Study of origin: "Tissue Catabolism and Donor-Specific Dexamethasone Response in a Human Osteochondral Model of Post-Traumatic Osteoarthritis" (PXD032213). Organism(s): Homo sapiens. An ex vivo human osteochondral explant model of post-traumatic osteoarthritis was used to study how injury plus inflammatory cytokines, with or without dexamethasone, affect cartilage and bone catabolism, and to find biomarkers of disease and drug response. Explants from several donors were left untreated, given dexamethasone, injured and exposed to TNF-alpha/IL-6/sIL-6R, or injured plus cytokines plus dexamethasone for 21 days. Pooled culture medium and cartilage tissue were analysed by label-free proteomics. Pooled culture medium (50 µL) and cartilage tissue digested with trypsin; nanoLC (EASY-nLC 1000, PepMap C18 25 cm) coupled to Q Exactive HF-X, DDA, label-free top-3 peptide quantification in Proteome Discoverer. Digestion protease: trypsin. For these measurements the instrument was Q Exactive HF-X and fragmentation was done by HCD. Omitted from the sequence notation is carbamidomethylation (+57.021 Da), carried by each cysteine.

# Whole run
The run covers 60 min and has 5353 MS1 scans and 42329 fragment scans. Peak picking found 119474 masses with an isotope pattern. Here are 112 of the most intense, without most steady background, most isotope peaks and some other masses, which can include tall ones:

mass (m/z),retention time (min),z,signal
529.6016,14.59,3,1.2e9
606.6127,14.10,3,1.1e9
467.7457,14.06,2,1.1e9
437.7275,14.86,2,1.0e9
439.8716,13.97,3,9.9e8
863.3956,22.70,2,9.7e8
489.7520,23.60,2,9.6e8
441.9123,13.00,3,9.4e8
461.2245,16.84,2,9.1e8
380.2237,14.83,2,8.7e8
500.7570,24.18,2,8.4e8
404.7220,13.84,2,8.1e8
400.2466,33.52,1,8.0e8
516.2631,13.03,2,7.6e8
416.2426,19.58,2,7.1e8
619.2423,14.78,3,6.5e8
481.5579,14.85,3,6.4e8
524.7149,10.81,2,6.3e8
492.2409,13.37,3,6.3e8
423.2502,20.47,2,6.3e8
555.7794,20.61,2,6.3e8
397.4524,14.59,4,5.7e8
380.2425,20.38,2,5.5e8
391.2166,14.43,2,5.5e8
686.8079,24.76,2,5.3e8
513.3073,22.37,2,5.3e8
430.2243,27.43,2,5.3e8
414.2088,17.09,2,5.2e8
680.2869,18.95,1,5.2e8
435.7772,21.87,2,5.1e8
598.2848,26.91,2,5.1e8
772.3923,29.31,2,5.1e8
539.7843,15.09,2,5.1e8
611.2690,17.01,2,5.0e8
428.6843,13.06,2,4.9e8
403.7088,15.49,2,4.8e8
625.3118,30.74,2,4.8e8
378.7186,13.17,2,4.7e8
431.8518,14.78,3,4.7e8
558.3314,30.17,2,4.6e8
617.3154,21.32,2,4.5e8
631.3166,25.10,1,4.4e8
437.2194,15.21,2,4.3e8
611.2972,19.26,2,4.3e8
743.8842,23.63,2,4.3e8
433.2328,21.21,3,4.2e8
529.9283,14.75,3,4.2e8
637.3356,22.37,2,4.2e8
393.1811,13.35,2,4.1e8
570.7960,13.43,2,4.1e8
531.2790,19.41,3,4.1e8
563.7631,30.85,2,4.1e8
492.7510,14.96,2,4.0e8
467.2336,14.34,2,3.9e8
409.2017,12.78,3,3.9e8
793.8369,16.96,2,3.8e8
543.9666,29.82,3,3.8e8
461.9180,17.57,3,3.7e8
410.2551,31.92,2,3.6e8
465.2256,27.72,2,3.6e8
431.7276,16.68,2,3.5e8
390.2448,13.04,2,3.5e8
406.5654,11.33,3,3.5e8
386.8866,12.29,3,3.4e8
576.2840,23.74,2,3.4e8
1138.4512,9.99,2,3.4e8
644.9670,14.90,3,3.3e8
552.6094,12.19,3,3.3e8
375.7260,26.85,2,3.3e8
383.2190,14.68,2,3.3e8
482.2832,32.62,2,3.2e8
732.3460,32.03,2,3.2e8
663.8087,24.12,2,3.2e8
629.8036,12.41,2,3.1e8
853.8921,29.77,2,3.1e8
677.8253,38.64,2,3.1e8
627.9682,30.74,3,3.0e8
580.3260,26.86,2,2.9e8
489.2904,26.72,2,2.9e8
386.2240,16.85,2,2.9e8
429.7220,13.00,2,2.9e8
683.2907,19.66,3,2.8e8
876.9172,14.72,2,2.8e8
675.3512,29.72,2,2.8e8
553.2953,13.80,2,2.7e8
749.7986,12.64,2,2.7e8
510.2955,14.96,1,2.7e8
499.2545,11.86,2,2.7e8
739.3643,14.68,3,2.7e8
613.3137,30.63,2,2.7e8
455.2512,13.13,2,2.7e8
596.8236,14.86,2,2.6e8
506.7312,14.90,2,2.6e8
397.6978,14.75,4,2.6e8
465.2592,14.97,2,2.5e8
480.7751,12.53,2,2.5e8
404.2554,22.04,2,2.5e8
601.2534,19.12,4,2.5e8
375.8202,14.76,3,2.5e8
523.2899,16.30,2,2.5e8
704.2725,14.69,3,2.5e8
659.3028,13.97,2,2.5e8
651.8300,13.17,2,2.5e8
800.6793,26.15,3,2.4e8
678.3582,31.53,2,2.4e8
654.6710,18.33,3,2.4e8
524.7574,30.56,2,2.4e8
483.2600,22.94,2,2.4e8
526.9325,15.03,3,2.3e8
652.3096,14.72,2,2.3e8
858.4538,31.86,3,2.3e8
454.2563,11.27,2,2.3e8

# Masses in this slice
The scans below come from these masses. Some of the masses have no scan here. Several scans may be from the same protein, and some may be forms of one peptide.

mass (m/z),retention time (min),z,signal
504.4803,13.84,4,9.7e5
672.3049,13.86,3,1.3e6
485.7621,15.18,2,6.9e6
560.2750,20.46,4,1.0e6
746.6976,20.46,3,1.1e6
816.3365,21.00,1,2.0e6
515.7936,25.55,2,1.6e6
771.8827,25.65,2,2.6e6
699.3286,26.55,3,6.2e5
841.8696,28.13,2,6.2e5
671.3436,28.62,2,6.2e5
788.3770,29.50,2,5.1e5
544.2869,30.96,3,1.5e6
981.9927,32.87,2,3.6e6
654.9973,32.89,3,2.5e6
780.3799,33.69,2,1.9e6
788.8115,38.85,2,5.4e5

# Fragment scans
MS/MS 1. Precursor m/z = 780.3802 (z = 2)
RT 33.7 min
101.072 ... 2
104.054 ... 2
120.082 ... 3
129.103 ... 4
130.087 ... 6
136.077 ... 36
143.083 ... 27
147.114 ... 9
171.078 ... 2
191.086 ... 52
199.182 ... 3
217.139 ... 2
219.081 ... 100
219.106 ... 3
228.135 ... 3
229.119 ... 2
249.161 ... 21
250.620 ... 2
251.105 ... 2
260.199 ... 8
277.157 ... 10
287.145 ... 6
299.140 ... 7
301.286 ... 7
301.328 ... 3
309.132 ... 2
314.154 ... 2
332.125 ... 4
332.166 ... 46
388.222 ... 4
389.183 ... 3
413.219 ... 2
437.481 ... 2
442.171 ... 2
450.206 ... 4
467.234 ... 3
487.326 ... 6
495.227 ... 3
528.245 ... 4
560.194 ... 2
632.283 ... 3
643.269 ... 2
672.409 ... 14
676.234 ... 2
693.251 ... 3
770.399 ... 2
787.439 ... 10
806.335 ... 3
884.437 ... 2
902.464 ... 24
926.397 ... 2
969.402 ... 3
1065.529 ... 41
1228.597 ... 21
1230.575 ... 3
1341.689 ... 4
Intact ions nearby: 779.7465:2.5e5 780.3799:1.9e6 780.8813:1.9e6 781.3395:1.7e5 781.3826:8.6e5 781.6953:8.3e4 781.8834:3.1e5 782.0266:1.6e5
Plausible peptides:
#1 SMLYYDDGQNIIK	99%
Fragment matches:
- immonium Q, 101.07
- immonium M, 104.05
- y1-H2O+, 129.10
- y1-NH3+, 130.09
- immonium Y, 136.08
- y1+, 147.11
- a2+, 191.09
- b2+, 219.08
- int(NI), 228.14
- int(LY-CO), 249.16
- y2+, 260.20
- int(LY), 277.16
- b3-H2O+, 314.15
- b3+, 332.17
- int(GQNI), 413.22
- a4+, 467.23
- y4+, 487.33
- b4+, 495.23
- y6+, 672.41
- y7+, 787.44
- y8+, 902.46
- y9+, 1065.53
- y10+, 1228.60
- y11+, 1341.69

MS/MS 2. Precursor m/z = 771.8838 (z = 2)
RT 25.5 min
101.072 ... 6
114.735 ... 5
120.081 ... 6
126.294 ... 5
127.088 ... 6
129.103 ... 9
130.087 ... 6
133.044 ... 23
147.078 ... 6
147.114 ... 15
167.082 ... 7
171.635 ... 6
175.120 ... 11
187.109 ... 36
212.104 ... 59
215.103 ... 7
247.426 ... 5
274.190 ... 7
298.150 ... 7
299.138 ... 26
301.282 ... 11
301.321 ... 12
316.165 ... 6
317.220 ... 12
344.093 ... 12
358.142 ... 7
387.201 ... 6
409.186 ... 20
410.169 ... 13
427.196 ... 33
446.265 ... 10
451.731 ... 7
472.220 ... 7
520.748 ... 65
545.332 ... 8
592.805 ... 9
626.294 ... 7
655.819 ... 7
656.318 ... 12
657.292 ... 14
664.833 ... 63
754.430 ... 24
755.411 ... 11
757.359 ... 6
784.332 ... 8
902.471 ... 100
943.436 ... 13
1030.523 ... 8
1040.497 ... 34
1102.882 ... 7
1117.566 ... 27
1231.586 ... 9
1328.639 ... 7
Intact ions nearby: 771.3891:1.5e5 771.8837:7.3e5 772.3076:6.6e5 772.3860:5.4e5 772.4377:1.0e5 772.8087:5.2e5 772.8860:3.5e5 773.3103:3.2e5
Plausible peptides:
#1 DVPNSQPEMVEAVK	99%
Fragment matches:
- immonium Q, 101.07
- y1-H2O+, 129.10
- y1-NH3+, 130.09
- y1+, 147.11
- a2+, 187.11
- b2+, 215.10
- int(PNS), 299.14
- y3+, 317.22
- int(PEM), 358.14
- int(PNSQ), 427.20
- y4+, 446.27
- y8++, 451.73
- y5+, 545.33
- y12-H2O++, 655.82
- y12-NH3++, 656.32
- int(PEMVEA), 657.29
- y12++, 664.83
- y8+, 902.47
- y9+, 1030.52
- y10+, 1117.57
- y11+, 1231.59
- y12+, 1328.64

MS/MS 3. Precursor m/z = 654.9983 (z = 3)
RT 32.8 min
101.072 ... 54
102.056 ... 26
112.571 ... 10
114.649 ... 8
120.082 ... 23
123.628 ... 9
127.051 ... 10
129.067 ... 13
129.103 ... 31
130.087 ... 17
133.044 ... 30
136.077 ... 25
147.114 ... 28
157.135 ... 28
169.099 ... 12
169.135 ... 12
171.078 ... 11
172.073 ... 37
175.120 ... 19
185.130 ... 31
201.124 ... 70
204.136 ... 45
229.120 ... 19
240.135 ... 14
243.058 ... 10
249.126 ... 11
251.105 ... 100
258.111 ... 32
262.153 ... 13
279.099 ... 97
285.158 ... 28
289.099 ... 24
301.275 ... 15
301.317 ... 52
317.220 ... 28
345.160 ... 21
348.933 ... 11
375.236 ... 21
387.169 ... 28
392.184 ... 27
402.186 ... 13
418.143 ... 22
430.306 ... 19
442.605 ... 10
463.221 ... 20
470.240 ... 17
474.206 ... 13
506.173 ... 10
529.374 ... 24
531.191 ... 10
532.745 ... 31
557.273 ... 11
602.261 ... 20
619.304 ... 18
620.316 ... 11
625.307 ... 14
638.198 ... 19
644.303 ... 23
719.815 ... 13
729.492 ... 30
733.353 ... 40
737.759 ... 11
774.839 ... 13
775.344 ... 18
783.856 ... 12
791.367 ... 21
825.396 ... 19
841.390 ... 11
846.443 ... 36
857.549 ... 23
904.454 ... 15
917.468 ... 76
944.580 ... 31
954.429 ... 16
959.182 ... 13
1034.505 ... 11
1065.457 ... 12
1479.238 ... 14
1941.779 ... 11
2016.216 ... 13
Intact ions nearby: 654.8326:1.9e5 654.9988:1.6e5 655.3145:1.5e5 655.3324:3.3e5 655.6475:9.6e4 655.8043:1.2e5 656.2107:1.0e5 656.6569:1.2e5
Plausible peptides:
#1 IACEQCQESGASLVLLGK	99%
Fragment matches:
- immonium Q, 101.07
- immonium E, 102.06
- y1-H2O+, 129.10
- y1-NH3+, 130.09
- immonium C(cam), 133.04
- y1+, 147.11
- a2+, 157.14
- b2+, 185.13
- y2+, 204.14
- y3+, 317.22
- b3+, 345.16
- y4+, 430.31
- b4+, 474.21
- y5+, 529.37
- b5+, 602.26
- y7+, 729.49
- y9+, 857.55
- y10+, 944.58

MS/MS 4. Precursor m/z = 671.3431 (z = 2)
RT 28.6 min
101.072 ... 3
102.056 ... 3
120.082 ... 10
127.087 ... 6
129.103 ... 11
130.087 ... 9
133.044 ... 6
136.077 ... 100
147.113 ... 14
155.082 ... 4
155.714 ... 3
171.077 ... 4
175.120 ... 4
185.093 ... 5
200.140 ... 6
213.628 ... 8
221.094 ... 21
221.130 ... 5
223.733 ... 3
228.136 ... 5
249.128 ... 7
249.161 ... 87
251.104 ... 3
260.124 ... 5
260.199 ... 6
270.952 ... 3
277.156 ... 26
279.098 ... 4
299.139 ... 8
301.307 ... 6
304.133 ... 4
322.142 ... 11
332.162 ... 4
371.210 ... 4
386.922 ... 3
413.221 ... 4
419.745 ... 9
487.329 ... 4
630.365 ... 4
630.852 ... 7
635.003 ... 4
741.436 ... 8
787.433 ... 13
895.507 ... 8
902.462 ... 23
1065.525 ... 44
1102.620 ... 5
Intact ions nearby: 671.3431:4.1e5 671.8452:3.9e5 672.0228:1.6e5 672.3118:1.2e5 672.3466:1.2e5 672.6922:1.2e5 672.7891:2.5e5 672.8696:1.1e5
Compared with scan 1, this peptide measures about 218.07 Da lighter. Shared peaks include scan 1's y1+, y2+, y4+, y7+, y8+ and y9+. Shifted by that mass: scan 1's b4+ to 277.16 (b2+ here).
Plausible peptides:
#1 LYYDDGQNIIK	99%
Fragment matches:
- immonium Q, 101.07
- y1-H2O+, 129.10
- y1-NH3+, 130.09
- immonium Y, 136.08
- y1+, 147.11
- int(NI-CO), 200.14
- int(NI), 228.14
- a2+, 249.16
- int(YD-CO), 251.10
- y2+, 260.20
- b2+, 277.16
- int(YD), 279.10
- y4+, 487.33
- y7+, 787.43
- y8+, 902.46
- y9+, 1065.53

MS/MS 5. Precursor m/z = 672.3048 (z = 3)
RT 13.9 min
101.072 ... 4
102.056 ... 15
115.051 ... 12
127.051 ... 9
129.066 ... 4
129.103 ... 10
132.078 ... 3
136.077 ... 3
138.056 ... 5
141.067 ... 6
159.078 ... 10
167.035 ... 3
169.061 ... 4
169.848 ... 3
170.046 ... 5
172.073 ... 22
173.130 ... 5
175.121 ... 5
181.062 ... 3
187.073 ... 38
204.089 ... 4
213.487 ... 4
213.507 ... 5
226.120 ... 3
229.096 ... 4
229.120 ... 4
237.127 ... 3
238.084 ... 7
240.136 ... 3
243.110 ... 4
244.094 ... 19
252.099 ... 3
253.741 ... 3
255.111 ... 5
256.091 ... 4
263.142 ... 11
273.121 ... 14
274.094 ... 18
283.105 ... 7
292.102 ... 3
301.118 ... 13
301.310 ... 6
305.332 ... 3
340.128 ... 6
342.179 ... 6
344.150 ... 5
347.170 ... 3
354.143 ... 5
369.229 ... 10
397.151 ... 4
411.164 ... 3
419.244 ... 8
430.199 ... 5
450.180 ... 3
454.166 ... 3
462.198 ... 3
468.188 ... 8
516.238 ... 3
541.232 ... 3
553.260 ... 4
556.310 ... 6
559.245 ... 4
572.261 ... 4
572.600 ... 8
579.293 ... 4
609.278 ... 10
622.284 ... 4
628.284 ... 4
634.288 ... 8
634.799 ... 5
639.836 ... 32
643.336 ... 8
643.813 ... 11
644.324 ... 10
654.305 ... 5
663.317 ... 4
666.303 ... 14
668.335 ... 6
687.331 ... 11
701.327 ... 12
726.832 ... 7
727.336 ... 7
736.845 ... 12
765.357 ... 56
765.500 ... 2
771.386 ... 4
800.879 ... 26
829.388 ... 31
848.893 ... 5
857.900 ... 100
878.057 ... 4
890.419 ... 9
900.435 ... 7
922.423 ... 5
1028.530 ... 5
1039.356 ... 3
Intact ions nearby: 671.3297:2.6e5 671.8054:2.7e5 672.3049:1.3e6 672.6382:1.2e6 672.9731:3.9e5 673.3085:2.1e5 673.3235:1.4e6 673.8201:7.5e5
Plausible peptides:
#1 GGGEGGAGADEEKEQSHRPF	99%
Fragment matches:
- immonium Q, 101.07
- immonium E, 102.06
- b2+, 115.05
- int(GA), 129.07
- int(GE-CO), 159.08
- int(GE-H2O), 169.06
- b3+, 172.07
- int(GE), 187.07
- int(GGAG), 243.11
- int(GGE), 244.09
- y2+, 263.14
- a4+, 273.12
- b4-H2O+, 283.11
- b4+, 301.12
- b5-H2O+, 340.13
- b6-H2O+, 397.15
- y3+, 419.24
- b7-H2O+, 468.19
- y4+, 556.31
- y9++, 579.29
- y18+++, 634.29
- y10-H2O++, 634.80
- y5+, 643.34
- y10++, 643.81
- precursor-H2O+++, 666.30
- y11++, 701.33
- y12++, 736.85
- y13++, 765.36
- y6+, 771.39
- y14++, 800.88
- y15++, 829.39
- y16-H2O++, 848.89
- y16++, 857.90
- y7+, 900.44
- y17++, 922.42
- y8+, 1028.53

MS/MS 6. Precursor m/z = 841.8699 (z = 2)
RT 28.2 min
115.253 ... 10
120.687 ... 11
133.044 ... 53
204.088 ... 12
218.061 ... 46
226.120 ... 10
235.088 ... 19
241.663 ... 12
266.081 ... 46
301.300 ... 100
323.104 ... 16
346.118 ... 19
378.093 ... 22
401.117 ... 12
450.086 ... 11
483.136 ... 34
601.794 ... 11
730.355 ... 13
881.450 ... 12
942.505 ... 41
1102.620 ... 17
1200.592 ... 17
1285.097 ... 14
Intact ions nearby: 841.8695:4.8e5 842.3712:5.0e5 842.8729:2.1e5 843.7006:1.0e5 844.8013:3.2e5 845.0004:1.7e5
Plausible peptides:
#1 KDIQNMIVEECGCS	90%
Fragment matches:
- immonium C(cam), 133.04
- b2-H2O+, 226.12
- y2+, 266.08
- y3+, 323.10
- int(CGC), 378.09
- y4+, 483.14
- b6+, 730.36
- b8+, 942.51
- b10+, 1200.59

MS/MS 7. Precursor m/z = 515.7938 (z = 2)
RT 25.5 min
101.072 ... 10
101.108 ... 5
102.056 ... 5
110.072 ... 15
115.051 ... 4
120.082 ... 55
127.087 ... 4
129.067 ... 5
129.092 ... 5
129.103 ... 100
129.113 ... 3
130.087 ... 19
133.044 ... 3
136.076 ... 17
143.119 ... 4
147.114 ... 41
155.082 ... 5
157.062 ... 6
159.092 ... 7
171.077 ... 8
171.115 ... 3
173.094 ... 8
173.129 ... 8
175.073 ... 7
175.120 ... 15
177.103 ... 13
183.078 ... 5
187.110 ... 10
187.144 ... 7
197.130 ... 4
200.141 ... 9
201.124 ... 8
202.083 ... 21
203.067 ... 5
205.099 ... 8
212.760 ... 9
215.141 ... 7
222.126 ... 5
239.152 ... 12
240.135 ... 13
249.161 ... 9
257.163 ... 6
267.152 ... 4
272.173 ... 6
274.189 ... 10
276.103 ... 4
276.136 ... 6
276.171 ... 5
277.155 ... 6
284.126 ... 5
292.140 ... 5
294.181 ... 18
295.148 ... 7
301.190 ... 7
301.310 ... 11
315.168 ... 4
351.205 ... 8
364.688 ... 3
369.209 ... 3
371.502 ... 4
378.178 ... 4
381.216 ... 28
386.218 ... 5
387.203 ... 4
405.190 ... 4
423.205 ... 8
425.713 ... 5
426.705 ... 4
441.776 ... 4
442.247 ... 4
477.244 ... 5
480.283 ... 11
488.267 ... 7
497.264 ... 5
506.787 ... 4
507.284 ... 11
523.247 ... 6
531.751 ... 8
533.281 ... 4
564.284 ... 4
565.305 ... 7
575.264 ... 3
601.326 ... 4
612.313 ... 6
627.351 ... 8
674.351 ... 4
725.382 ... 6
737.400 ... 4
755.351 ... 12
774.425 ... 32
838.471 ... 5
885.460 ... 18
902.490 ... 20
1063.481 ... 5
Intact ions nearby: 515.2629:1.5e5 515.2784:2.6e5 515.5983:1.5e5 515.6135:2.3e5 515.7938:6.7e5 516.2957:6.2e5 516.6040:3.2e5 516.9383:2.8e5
Plausible peptides:
#1 KQFFVSFK	99%
Fragment matches:
- immonium Q, 101.07
- a1+, 101.11
- immonium F, 120.08
- y1-H2O+, 129.10
- y1-NH3+, 130.09
- y1+, 147.11
- b2-H2O+, 239.15
- b2-NH3+, 240.14
- b2+, 257.16
- b4-H2O++, 267.15
- y2-H2O+, 276.17
- y2-NH3+, 277.16
- y2+, 294.18
- b6++, 369.21
- y3+, 381.22
- b3-H2O+, 386.22
- b3-NH3+, 387.20
- int(QFF), 423.21
- y4+, 480.28
- precursor-H2O++, 506.79
- precursor-NH3++, 507.28
- b4-H2O+, 533.28
- y5+, 627.35
- b6+, 737.40
- y6+, 774.43
- y7-NH3+, 885.46
- y7+, 902.49

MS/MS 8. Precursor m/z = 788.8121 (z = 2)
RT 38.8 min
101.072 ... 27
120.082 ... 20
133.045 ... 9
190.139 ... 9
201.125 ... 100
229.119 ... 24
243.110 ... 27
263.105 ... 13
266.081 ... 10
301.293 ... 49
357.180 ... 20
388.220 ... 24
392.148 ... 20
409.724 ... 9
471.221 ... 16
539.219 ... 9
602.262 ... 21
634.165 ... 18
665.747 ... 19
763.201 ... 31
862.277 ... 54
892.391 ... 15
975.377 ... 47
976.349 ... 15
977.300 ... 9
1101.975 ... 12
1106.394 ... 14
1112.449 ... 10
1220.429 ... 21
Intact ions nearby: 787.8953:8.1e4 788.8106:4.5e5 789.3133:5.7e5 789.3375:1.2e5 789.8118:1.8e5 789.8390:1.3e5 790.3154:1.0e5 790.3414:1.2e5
Plausible peptides:
#1 DIQNMIVEECGCS with a sodium ion in place of a proton (+21.982 Da) (unlocalised)	90%
Fragment matches:
- immonium Q, 101.07
- immonium C(cam), 133.05
- a2+, 201.13
- b2+, 229.12
- int(QN), 243.11
- y2+, 266.08
- b3+, 357.18
- b4+, 471.22
- b5+, 602.26
- y5+, 634.17
- y6+, 763.20
- y7+, 862.28
- y9+, 1106.39
- y10+, 1220.43

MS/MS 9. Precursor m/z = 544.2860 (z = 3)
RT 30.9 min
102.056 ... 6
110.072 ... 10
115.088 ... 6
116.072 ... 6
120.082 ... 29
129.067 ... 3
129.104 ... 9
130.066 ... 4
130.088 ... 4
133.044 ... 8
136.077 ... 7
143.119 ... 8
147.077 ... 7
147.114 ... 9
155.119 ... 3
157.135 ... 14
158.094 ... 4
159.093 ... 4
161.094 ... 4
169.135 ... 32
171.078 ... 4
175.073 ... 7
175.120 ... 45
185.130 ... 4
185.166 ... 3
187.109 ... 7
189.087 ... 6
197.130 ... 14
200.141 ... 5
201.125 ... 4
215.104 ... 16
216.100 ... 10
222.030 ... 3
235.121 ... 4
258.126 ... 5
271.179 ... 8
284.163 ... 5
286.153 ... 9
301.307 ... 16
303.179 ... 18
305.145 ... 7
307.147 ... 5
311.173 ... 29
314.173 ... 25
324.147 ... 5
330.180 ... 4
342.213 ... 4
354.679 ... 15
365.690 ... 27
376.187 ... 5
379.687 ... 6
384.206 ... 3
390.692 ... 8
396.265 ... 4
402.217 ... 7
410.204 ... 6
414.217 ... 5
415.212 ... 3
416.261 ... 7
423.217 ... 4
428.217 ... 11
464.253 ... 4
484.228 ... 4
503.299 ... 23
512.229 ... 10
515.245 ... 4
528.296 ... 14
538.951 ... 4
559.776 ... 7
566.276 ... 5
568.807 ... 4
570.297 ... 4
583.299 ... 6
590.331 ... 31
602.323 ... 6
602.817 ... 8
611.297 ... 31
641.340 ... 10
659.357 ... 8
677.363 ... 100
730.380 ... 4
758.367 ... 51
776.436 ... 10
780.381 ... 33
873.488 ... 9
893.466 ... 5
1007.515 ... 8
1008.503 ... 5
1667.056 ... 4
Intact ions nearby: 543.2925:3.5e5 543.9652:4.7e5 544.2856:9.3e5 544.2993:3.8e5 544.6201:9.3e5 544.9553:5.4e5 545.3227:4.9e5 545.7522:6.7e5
Plausible peptides:
#1 STWHVFPVSSSIQR	99%
Fragment matches:
- immonium H, 110.07
- immonium F, 120.08
- int(SS-CO), 147.08
- y1-NH3+, 158.09
- immonium W, 159.09
- a2+, 161.09
- int(PV-CO), 169.14
- b2-H2O+, 171.08
- int(SS), 175.07
- y1+, 175.12
- int(VS), 187.11
- b2+, 189.09
- int(PV), 197.13
- int(SI), 201.13
- int(PVS), 284.16
- y2-NH3+, 286.15
- y2+, 303.18
- int(WH), 324.15
- y6-H2O++, 330.18
- b6++, 379.69
- int(HVF), 384.21
- y3+, 416.26
- int(WHV), 423.22
- b7++, 428.22
- y4+, 503.30
- b4+, 512.23
- a5+, 583.30
- y5+, 590.33
- b5+, 611.30
- y6-H2O+, 659.36
- y6+, 677.36
- b6+, 758.37
- y7+, 776.44
- y8+, 873.49
Another precursor seems to contribute: VDVIPVNLPGEHGQR, 3+, precursor 543.97. Ions: b2+ 215.10, b3+ 314.17, y7+ 780.38, y8+ 893.47, y9+ 1007.52

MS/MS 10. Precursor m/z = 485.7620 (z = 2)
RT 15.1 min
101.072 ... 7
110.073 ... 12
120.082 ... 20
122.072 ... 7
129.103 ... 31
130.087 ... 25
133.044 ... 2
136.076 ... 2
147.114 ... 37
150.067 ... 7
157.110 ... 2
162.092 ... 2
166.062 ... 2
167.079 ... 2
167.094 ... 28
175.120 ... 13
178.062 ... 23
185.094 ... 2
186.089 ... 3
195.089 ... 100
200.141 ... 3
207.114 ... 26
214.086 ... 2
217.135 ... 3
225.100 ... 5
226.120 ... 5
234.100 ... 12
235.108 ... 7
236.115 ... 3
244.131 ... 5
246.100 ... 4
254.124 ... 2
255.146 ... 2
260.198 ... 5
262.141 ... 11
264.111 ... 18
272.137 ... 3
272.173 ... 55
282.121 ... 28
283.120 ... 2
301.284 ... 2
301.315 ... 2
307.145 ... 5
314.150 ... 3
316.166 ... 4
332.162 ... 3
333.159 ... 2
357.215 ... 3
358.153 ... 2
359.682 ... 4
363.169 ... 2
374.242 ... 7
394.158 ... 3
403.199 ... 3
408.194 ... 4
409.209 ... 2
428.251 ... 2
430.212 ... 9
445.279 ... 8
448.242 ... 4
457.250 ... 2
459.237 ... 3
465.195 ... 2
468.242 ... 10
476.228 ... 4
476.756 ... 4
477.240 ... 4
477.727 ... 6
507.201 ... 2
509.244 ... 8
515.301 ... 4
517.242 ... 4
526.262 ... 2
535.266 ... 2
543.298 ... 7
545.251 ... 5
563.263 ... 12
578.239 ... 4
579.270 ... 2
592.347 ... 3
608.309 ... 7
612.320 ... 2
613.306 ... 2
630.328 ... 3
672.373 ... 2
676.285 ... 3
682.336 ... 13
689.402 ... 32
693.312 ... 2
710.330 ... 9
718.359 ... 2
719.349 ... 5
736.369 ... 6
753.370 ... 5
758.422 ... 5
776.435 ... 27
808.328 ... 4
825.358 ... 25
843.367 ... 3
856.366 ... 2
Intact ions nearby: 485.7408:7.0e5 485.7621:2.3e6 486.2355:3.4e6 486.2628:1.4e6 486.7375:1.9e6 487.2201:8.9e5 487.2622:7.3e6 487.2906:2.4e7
Plausible peptides:
#1 GHSPFANLK	99%
Fragment matches:
- immonium H, 110.07
- immonium F, 120.08
- y1-H2O+, 129.10
- y1-NH3+, 130.09
- y1+, 147.11
- a2+, 167.09
- int(SP), 185.09
- int(AN), 186.09
- b2+, 195.09
- int(HS), 225.10
- a3+, 254.12
- y2+, 260.20
- b3-H2O+, 264.11
- b3+, 282.12
- int(SPF-H2O), 314.15
- int(PFA), 316.17
- int(SPF), 332.16
- int(FAN), 333.16
- y3-NH3+, 357.22
- y3+, 374.24
- int(SPFA), 403.20
- y4-NH3+, 428.25
- int(PFAN), 430.21
- y4+, 445.28
- y8-H2O++, 448.24
- y8++, 457.25
- precursor-H2O++, 476.76
- int(PFANL), 543.30
- b6-H2O+, 579.27
- y5+, 592.35
- y6-NH3+, 672.37
- y6+, 689.40
- b7-H2O+, 693.31
- y7-H2O+, 758.42
- y7+, 776.44

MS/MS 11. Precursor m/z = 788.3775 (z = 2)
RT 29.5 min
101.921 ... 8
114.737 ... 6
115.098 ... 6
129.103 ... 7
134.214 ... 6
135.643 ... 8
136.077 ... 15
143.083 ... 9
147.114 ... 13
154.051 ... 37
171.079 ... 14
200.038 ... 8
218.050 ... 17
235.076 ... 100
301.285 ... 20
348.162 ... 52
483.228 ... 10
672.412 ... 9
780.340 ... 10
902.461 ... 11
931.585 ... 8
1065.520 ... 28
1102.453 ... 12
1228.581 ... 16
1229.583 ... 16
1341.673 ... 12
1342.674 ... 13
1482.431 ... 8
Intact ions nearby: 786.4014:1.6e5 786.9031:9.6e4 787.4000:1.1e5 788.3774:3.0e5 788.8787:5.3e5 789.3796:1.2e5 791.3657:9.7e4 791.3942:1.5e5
Relative to scan 1, the neutral mass is about 15.99 Da heavier. Shared peaks include that scan's y1+, y6+, y8+, y9+, y10+ and y11+. Moved by the same mass: scan 1's b2+ to 235.08, b3+ to 348.16.
Plausible peptides:
#1 SM[Oxidation]LYYDDGQNIIK	99%
Fragment matches:
- y1-H2O+, 129.10
- immonium Y, 136.08
- y1+, 147.11
- b2-CH4SO+, 171.08
- b2+, 235.08
- b3+, 348.16
- y6+, 672.41
- y8+, 902.46
- y9+, 1065.52
- y10+, 1228.58
- y10+ iso1, 1229.58
- y11+, 1341.67
- y11+ iso1, 1342.67

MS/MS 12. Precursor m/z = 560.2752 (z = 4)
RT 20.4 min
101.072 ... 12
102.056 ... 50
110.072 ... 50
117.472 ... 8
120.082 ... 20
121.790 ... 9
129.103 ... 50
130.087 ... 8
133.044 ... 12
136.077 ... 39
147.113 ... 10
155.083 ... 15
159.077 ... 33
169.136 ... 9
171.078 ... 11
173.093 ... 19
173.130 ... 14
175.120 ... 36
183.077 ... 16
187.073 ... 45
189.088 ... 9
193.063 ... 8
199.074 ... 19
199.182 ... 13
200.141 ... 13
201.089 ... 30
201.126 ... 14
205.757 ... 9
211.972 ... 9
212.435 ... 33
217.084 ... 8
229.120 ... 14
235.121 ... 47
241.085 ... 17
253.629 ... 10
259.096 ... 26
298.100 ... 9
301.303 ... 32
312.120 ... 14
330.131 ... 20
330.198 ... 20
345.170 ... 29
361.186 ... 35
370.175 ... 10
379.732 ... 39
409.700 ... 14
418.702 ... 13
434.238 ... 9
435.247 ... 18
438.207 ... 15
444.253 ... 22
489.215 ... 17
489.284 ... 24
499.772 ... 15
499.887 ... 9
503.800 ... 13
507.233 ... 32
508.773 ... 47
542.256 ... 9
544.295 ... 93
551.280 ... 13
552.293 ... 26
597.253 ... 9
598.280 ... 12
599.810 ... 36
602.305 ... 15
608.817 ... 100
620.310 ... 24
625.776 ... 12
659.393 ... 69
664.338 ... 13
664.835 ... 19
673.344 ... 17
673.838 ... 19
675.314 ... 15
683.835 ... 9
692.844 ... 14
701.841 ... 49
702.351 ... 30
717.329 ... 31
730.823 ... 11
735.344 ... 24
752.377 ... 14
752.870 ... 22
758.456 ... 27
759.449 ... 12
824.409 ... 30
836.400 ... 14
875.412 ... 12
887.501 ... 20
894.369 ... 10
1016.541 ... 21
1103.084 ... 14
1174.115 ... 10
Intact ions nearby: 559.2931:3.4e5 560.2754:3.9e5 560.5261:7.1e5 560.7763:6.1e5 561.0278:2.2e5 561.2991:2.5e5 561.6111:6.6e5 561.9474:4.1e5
Plausible peptides:
#1 HPQGSLDTGEEAEEVGLKGER	99%
Fragment matches:
- immonium Q, 101.07
- immonium E, 102.06
- immonium H, 110.07
- int(TG), 159.08
- int(EA-CO), 173.09
- int(SL-CO), 173.13
- y1+, 175.12
- int(EA-H2O), 183.08
- int(GE), 187.07
- int(DT-CO), 189.09
- int(DT-H2O), 199.07
- int(EA), 201.09
- int(SL), 201.13
- int(DT), 217.08
- int(LD), 229.12
- b2+, 235.12
- int(EE-H2O), 241.09
- int(EE), 259.10
- int(EEA-H2O), 312.12
- int(EEA), 330.13
- y6++, 330.20
- b3-H2O+, 345.17
- y3+, 361.19
- int(PQGS), 370.18
- y7++, 379.73
- b8-H2O++, 409.70
- b8++, 418.70
- y8-H2O++, 435.25
- b9-H2O++, 438.21
- y8++, 444.25
- b5-H2O+, 489.22
- y4+, 489.28
- y9-H2O++, 499.77
- b5+, 507.23
- y9++, 508.77
- y10++, 544.30
- y11-H2O++, 599.81
- b6-H2O+, 602.31
- y11++, 608.82
- b6+, 620.31
- y6+, 659.39
- y12-H2O++, 664.34
- y12-NH3++, 664.84
- y12++, 673.34
- y13-H2O++, 692.84
- y13++, 701.84
- b7-H2O+, 717.33
- b7+, 735.34
- y14++, 752.38
- y7+, 758.46
- b8+, 836.40
- b17++, 875.41
- y8+, 887.50
- y9+, 1016.54

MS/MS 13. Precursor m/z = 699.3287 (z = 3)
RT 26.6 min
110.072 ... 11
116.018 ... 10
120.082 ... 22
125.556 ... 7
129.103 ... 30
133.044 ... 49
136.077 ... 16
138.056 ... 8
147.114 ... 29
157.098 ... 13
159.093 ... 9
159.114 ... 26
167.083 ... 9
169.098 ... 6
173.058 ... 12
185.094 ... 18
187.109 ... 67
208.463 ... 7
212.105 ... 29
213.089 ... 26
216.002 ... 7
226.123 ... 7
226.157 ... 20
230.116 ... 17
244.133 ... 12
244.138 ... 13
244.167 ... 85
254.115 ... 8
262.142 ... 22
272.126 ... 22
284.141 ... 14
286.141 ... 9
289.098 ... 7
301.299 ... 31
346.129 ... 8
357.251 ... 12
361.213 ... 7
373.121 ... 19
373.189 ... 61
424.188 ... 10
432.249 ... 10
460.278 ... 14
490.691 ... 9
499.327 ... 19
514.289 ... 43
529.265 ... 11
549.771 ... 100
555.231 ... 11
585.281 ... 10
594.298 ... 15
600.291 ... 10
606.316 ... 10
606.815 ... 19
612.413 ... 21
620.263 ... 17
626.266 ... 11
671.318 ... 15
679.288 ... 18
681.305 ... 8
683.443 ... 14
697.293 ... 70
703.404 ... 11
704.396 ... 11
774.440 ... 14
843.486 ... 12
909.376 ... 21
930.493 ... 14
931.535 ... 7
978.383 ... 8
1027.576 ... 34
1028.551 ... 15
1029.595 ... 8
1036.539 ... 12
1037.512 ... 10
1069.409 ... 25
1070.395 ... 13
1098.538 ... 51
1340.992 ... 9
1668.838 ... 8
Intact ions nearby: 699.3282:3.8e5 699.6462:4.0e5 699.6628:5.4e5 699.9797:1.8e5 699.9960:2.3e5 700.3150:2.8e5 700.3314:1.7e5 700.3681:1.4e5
Plausible peptides:
#1 GSEGHSAAPDCPSCALAALPK	99%
Fragment matches:
- immonium H, 110.07
- y1-H2O+, 129.10
- immonium C(cam), 133.04
- y1+, 147.11
- int(SAA-H2O), 212.11
- y2-H2O+, 226.16
- int(SAA), 230.12
- y2+, 244.17
- y3+, 357.25
- int(PDC), 373.12
- y5+, 499.33
- y10++, 514.29
- y11++, 594.30
- y6+, 612.41
- b7+, 626.27
- b8-H2O+, 679.29
- y7+, 683.44
- b8+, 697.29
- y8+, 843.49
- b10+, 909.38
- y10+, 1027.58
- b11+, 1069.41

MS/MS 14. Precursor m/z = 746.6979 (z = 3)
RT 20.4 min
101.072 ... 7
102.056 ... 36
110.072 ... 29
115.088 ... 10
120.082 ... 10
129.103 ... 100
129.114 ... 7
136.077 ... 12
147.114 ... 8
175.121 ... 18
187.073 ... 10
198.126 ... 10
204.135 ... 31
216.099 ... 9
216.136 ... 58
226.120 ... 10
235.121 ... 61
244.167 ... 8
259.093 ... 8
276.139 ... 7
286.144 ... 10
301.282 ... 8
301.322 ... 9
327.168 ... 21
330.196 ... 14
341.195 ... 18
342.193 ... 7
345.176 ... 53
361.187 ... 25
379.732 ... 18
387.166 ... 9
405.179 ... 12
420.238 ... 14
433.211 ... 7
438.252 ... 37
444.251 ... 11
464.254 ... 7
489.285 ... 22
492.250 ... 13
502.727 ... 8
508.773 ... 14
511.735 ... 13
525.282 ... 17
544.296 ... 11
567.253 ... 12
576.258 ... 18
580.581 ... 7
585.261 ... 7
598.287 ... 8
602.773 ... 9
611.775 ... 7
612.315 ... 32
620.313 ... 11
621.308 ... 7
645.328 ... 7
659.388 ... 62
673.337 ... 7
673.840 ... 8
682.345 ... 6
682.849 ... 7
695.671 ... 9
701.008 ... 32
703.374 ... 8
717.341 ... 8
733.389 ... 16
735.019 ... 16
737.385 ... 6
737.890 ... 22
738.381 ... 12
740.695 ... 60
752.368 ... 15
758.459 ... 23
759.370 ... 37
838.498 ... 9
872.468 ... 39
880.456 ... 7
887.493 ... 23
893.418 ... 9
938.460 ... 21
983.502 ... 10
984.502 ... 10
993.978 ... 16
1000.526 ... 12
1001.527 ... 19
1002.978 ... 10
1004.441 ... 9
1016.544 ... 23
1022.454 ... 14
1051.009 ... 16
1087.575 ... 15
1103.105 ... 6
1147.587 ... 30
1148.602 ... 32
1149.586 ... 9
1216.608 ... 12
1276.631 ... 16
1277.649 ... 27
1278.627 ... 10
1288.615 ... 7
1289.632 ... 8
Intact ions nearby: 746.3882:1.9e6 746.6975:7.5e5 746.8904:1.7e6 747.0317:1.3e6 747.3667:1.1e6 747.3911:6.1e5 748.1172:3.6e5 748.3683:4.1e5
The same neutral mass as scan 12, at another charge and at about the same time. The peaks in common include scan 12's y7++, y8+, y8++, y9+, y9++, y10++, y12++ and y14++.
Plausible peptides:
#1 HPQGSLDTGEEAEEVGLKGER	99%
Fragment matches:
- immonium Q, 101.07
- immonium E, 102.06
- immonium H, 110.07
- immonium R, 129.11
- y1+, 175.12
- b2+, 235.12
- int(EVG), 286.14
- y6++, 330.20
- b3-H2O+, 345.18
- y3+, 361.19
- y7++, 379.73
- y8++, 444.25
- y4+, 489.29
- b10-H2O++, 502.73
- y9++, 508.77
- b10++, 511.74
- y10++, 544.30
- b11-H2O++, 567.25
- b11++, 576.26
- int(PQGSLD), 598.29
- b12-H2O++, 602.77
- b12++, 611.78
- b6+, 620.31
- y6+, 659.39
- y12++, 673.34
- y12++ iso1, 673.84
- y20+++, 701.01
- b7-H2O+, 717.34
- precursor-H2O+++, 740.70
- y14++, 752.37
- y7+, 758.46
- y8+, 887.49
- b9+, 893.42
- y18++, 938.46
- y19-NH3++, 993.98
- b10-H2O+, 1004.44
- y9+, 1016.54
- b10+, 1022.45
- y20++, 1051.01
- y10+, 1087.58
- y11+, 1216.61
Another precursor seems to contribute: SKEFQLFSSPHGK, 2+, precursor 746.39. Ions: y1+ 147.11, y2+ 204.14, b2+ 216.14, y3+ 341.20, y4+ 438.25, b4+ 492.25, y5+ 525.28, y6+ 612.32, b6+ 733.39, y8+ 872.47, y9+ 1000.53

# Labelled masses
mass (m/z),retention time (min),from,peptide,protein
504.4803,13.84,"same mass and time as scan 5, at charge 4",GGGEGGAGADEEKEQSHRPF,INHBA
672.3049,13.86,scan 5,GGGEGGAGADEEKEQSHRPF,INHBA
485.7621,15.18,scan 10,GHSPFANLK,INHBA
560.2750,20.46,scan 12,HPQGSLDTGEEAEEVGLKGER,INHBA
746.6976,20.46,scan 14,HPQGSLDTGEEAEEVGLKGER,INHBA
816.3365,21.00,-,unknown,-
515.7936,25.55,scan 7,KQFFVSFK,INHBA
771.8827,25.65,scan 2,DVPNSQPEMVEAVK,INHBA
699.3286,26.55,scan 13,GSEGHSAAPDCPSCALAALPK,INHBA
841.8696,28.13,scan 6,KDIQNMIVEECGCS,INHBA
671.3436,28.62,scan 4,LYYDDGQNIIK,INHBA
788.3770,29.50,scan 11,SM[Oxidation]LYYDDGQNIIK,INHBA
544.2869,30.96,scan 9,STWHVFPVSSSIQR,INHBA
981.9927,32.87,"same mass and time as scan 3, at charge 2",IACEQCQESGASLVLLGK,INHBA
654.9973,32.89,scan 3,IACEQCQESGASLVLLGK,INHBA
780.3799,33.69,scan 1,SMLYYDDGQNIIK,INHBA
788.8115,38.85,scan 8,DIQNMIVEECGCS with a sodium ion in place of a proton (+21.982 Da) (unlocalised),INHBA

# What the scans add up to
- Scans 1, 2, 3, 4, 5, 6, 7, 8, 9, 10, 11, 12, 13 and 14: 12 peptides of Inhibin beta A chain (INHBA, P08476). These scans cover residues 25-59, 181-201, 216-229, 242-259, 273-292, 324-331, 380-388 and 400-426 of its 426 residues.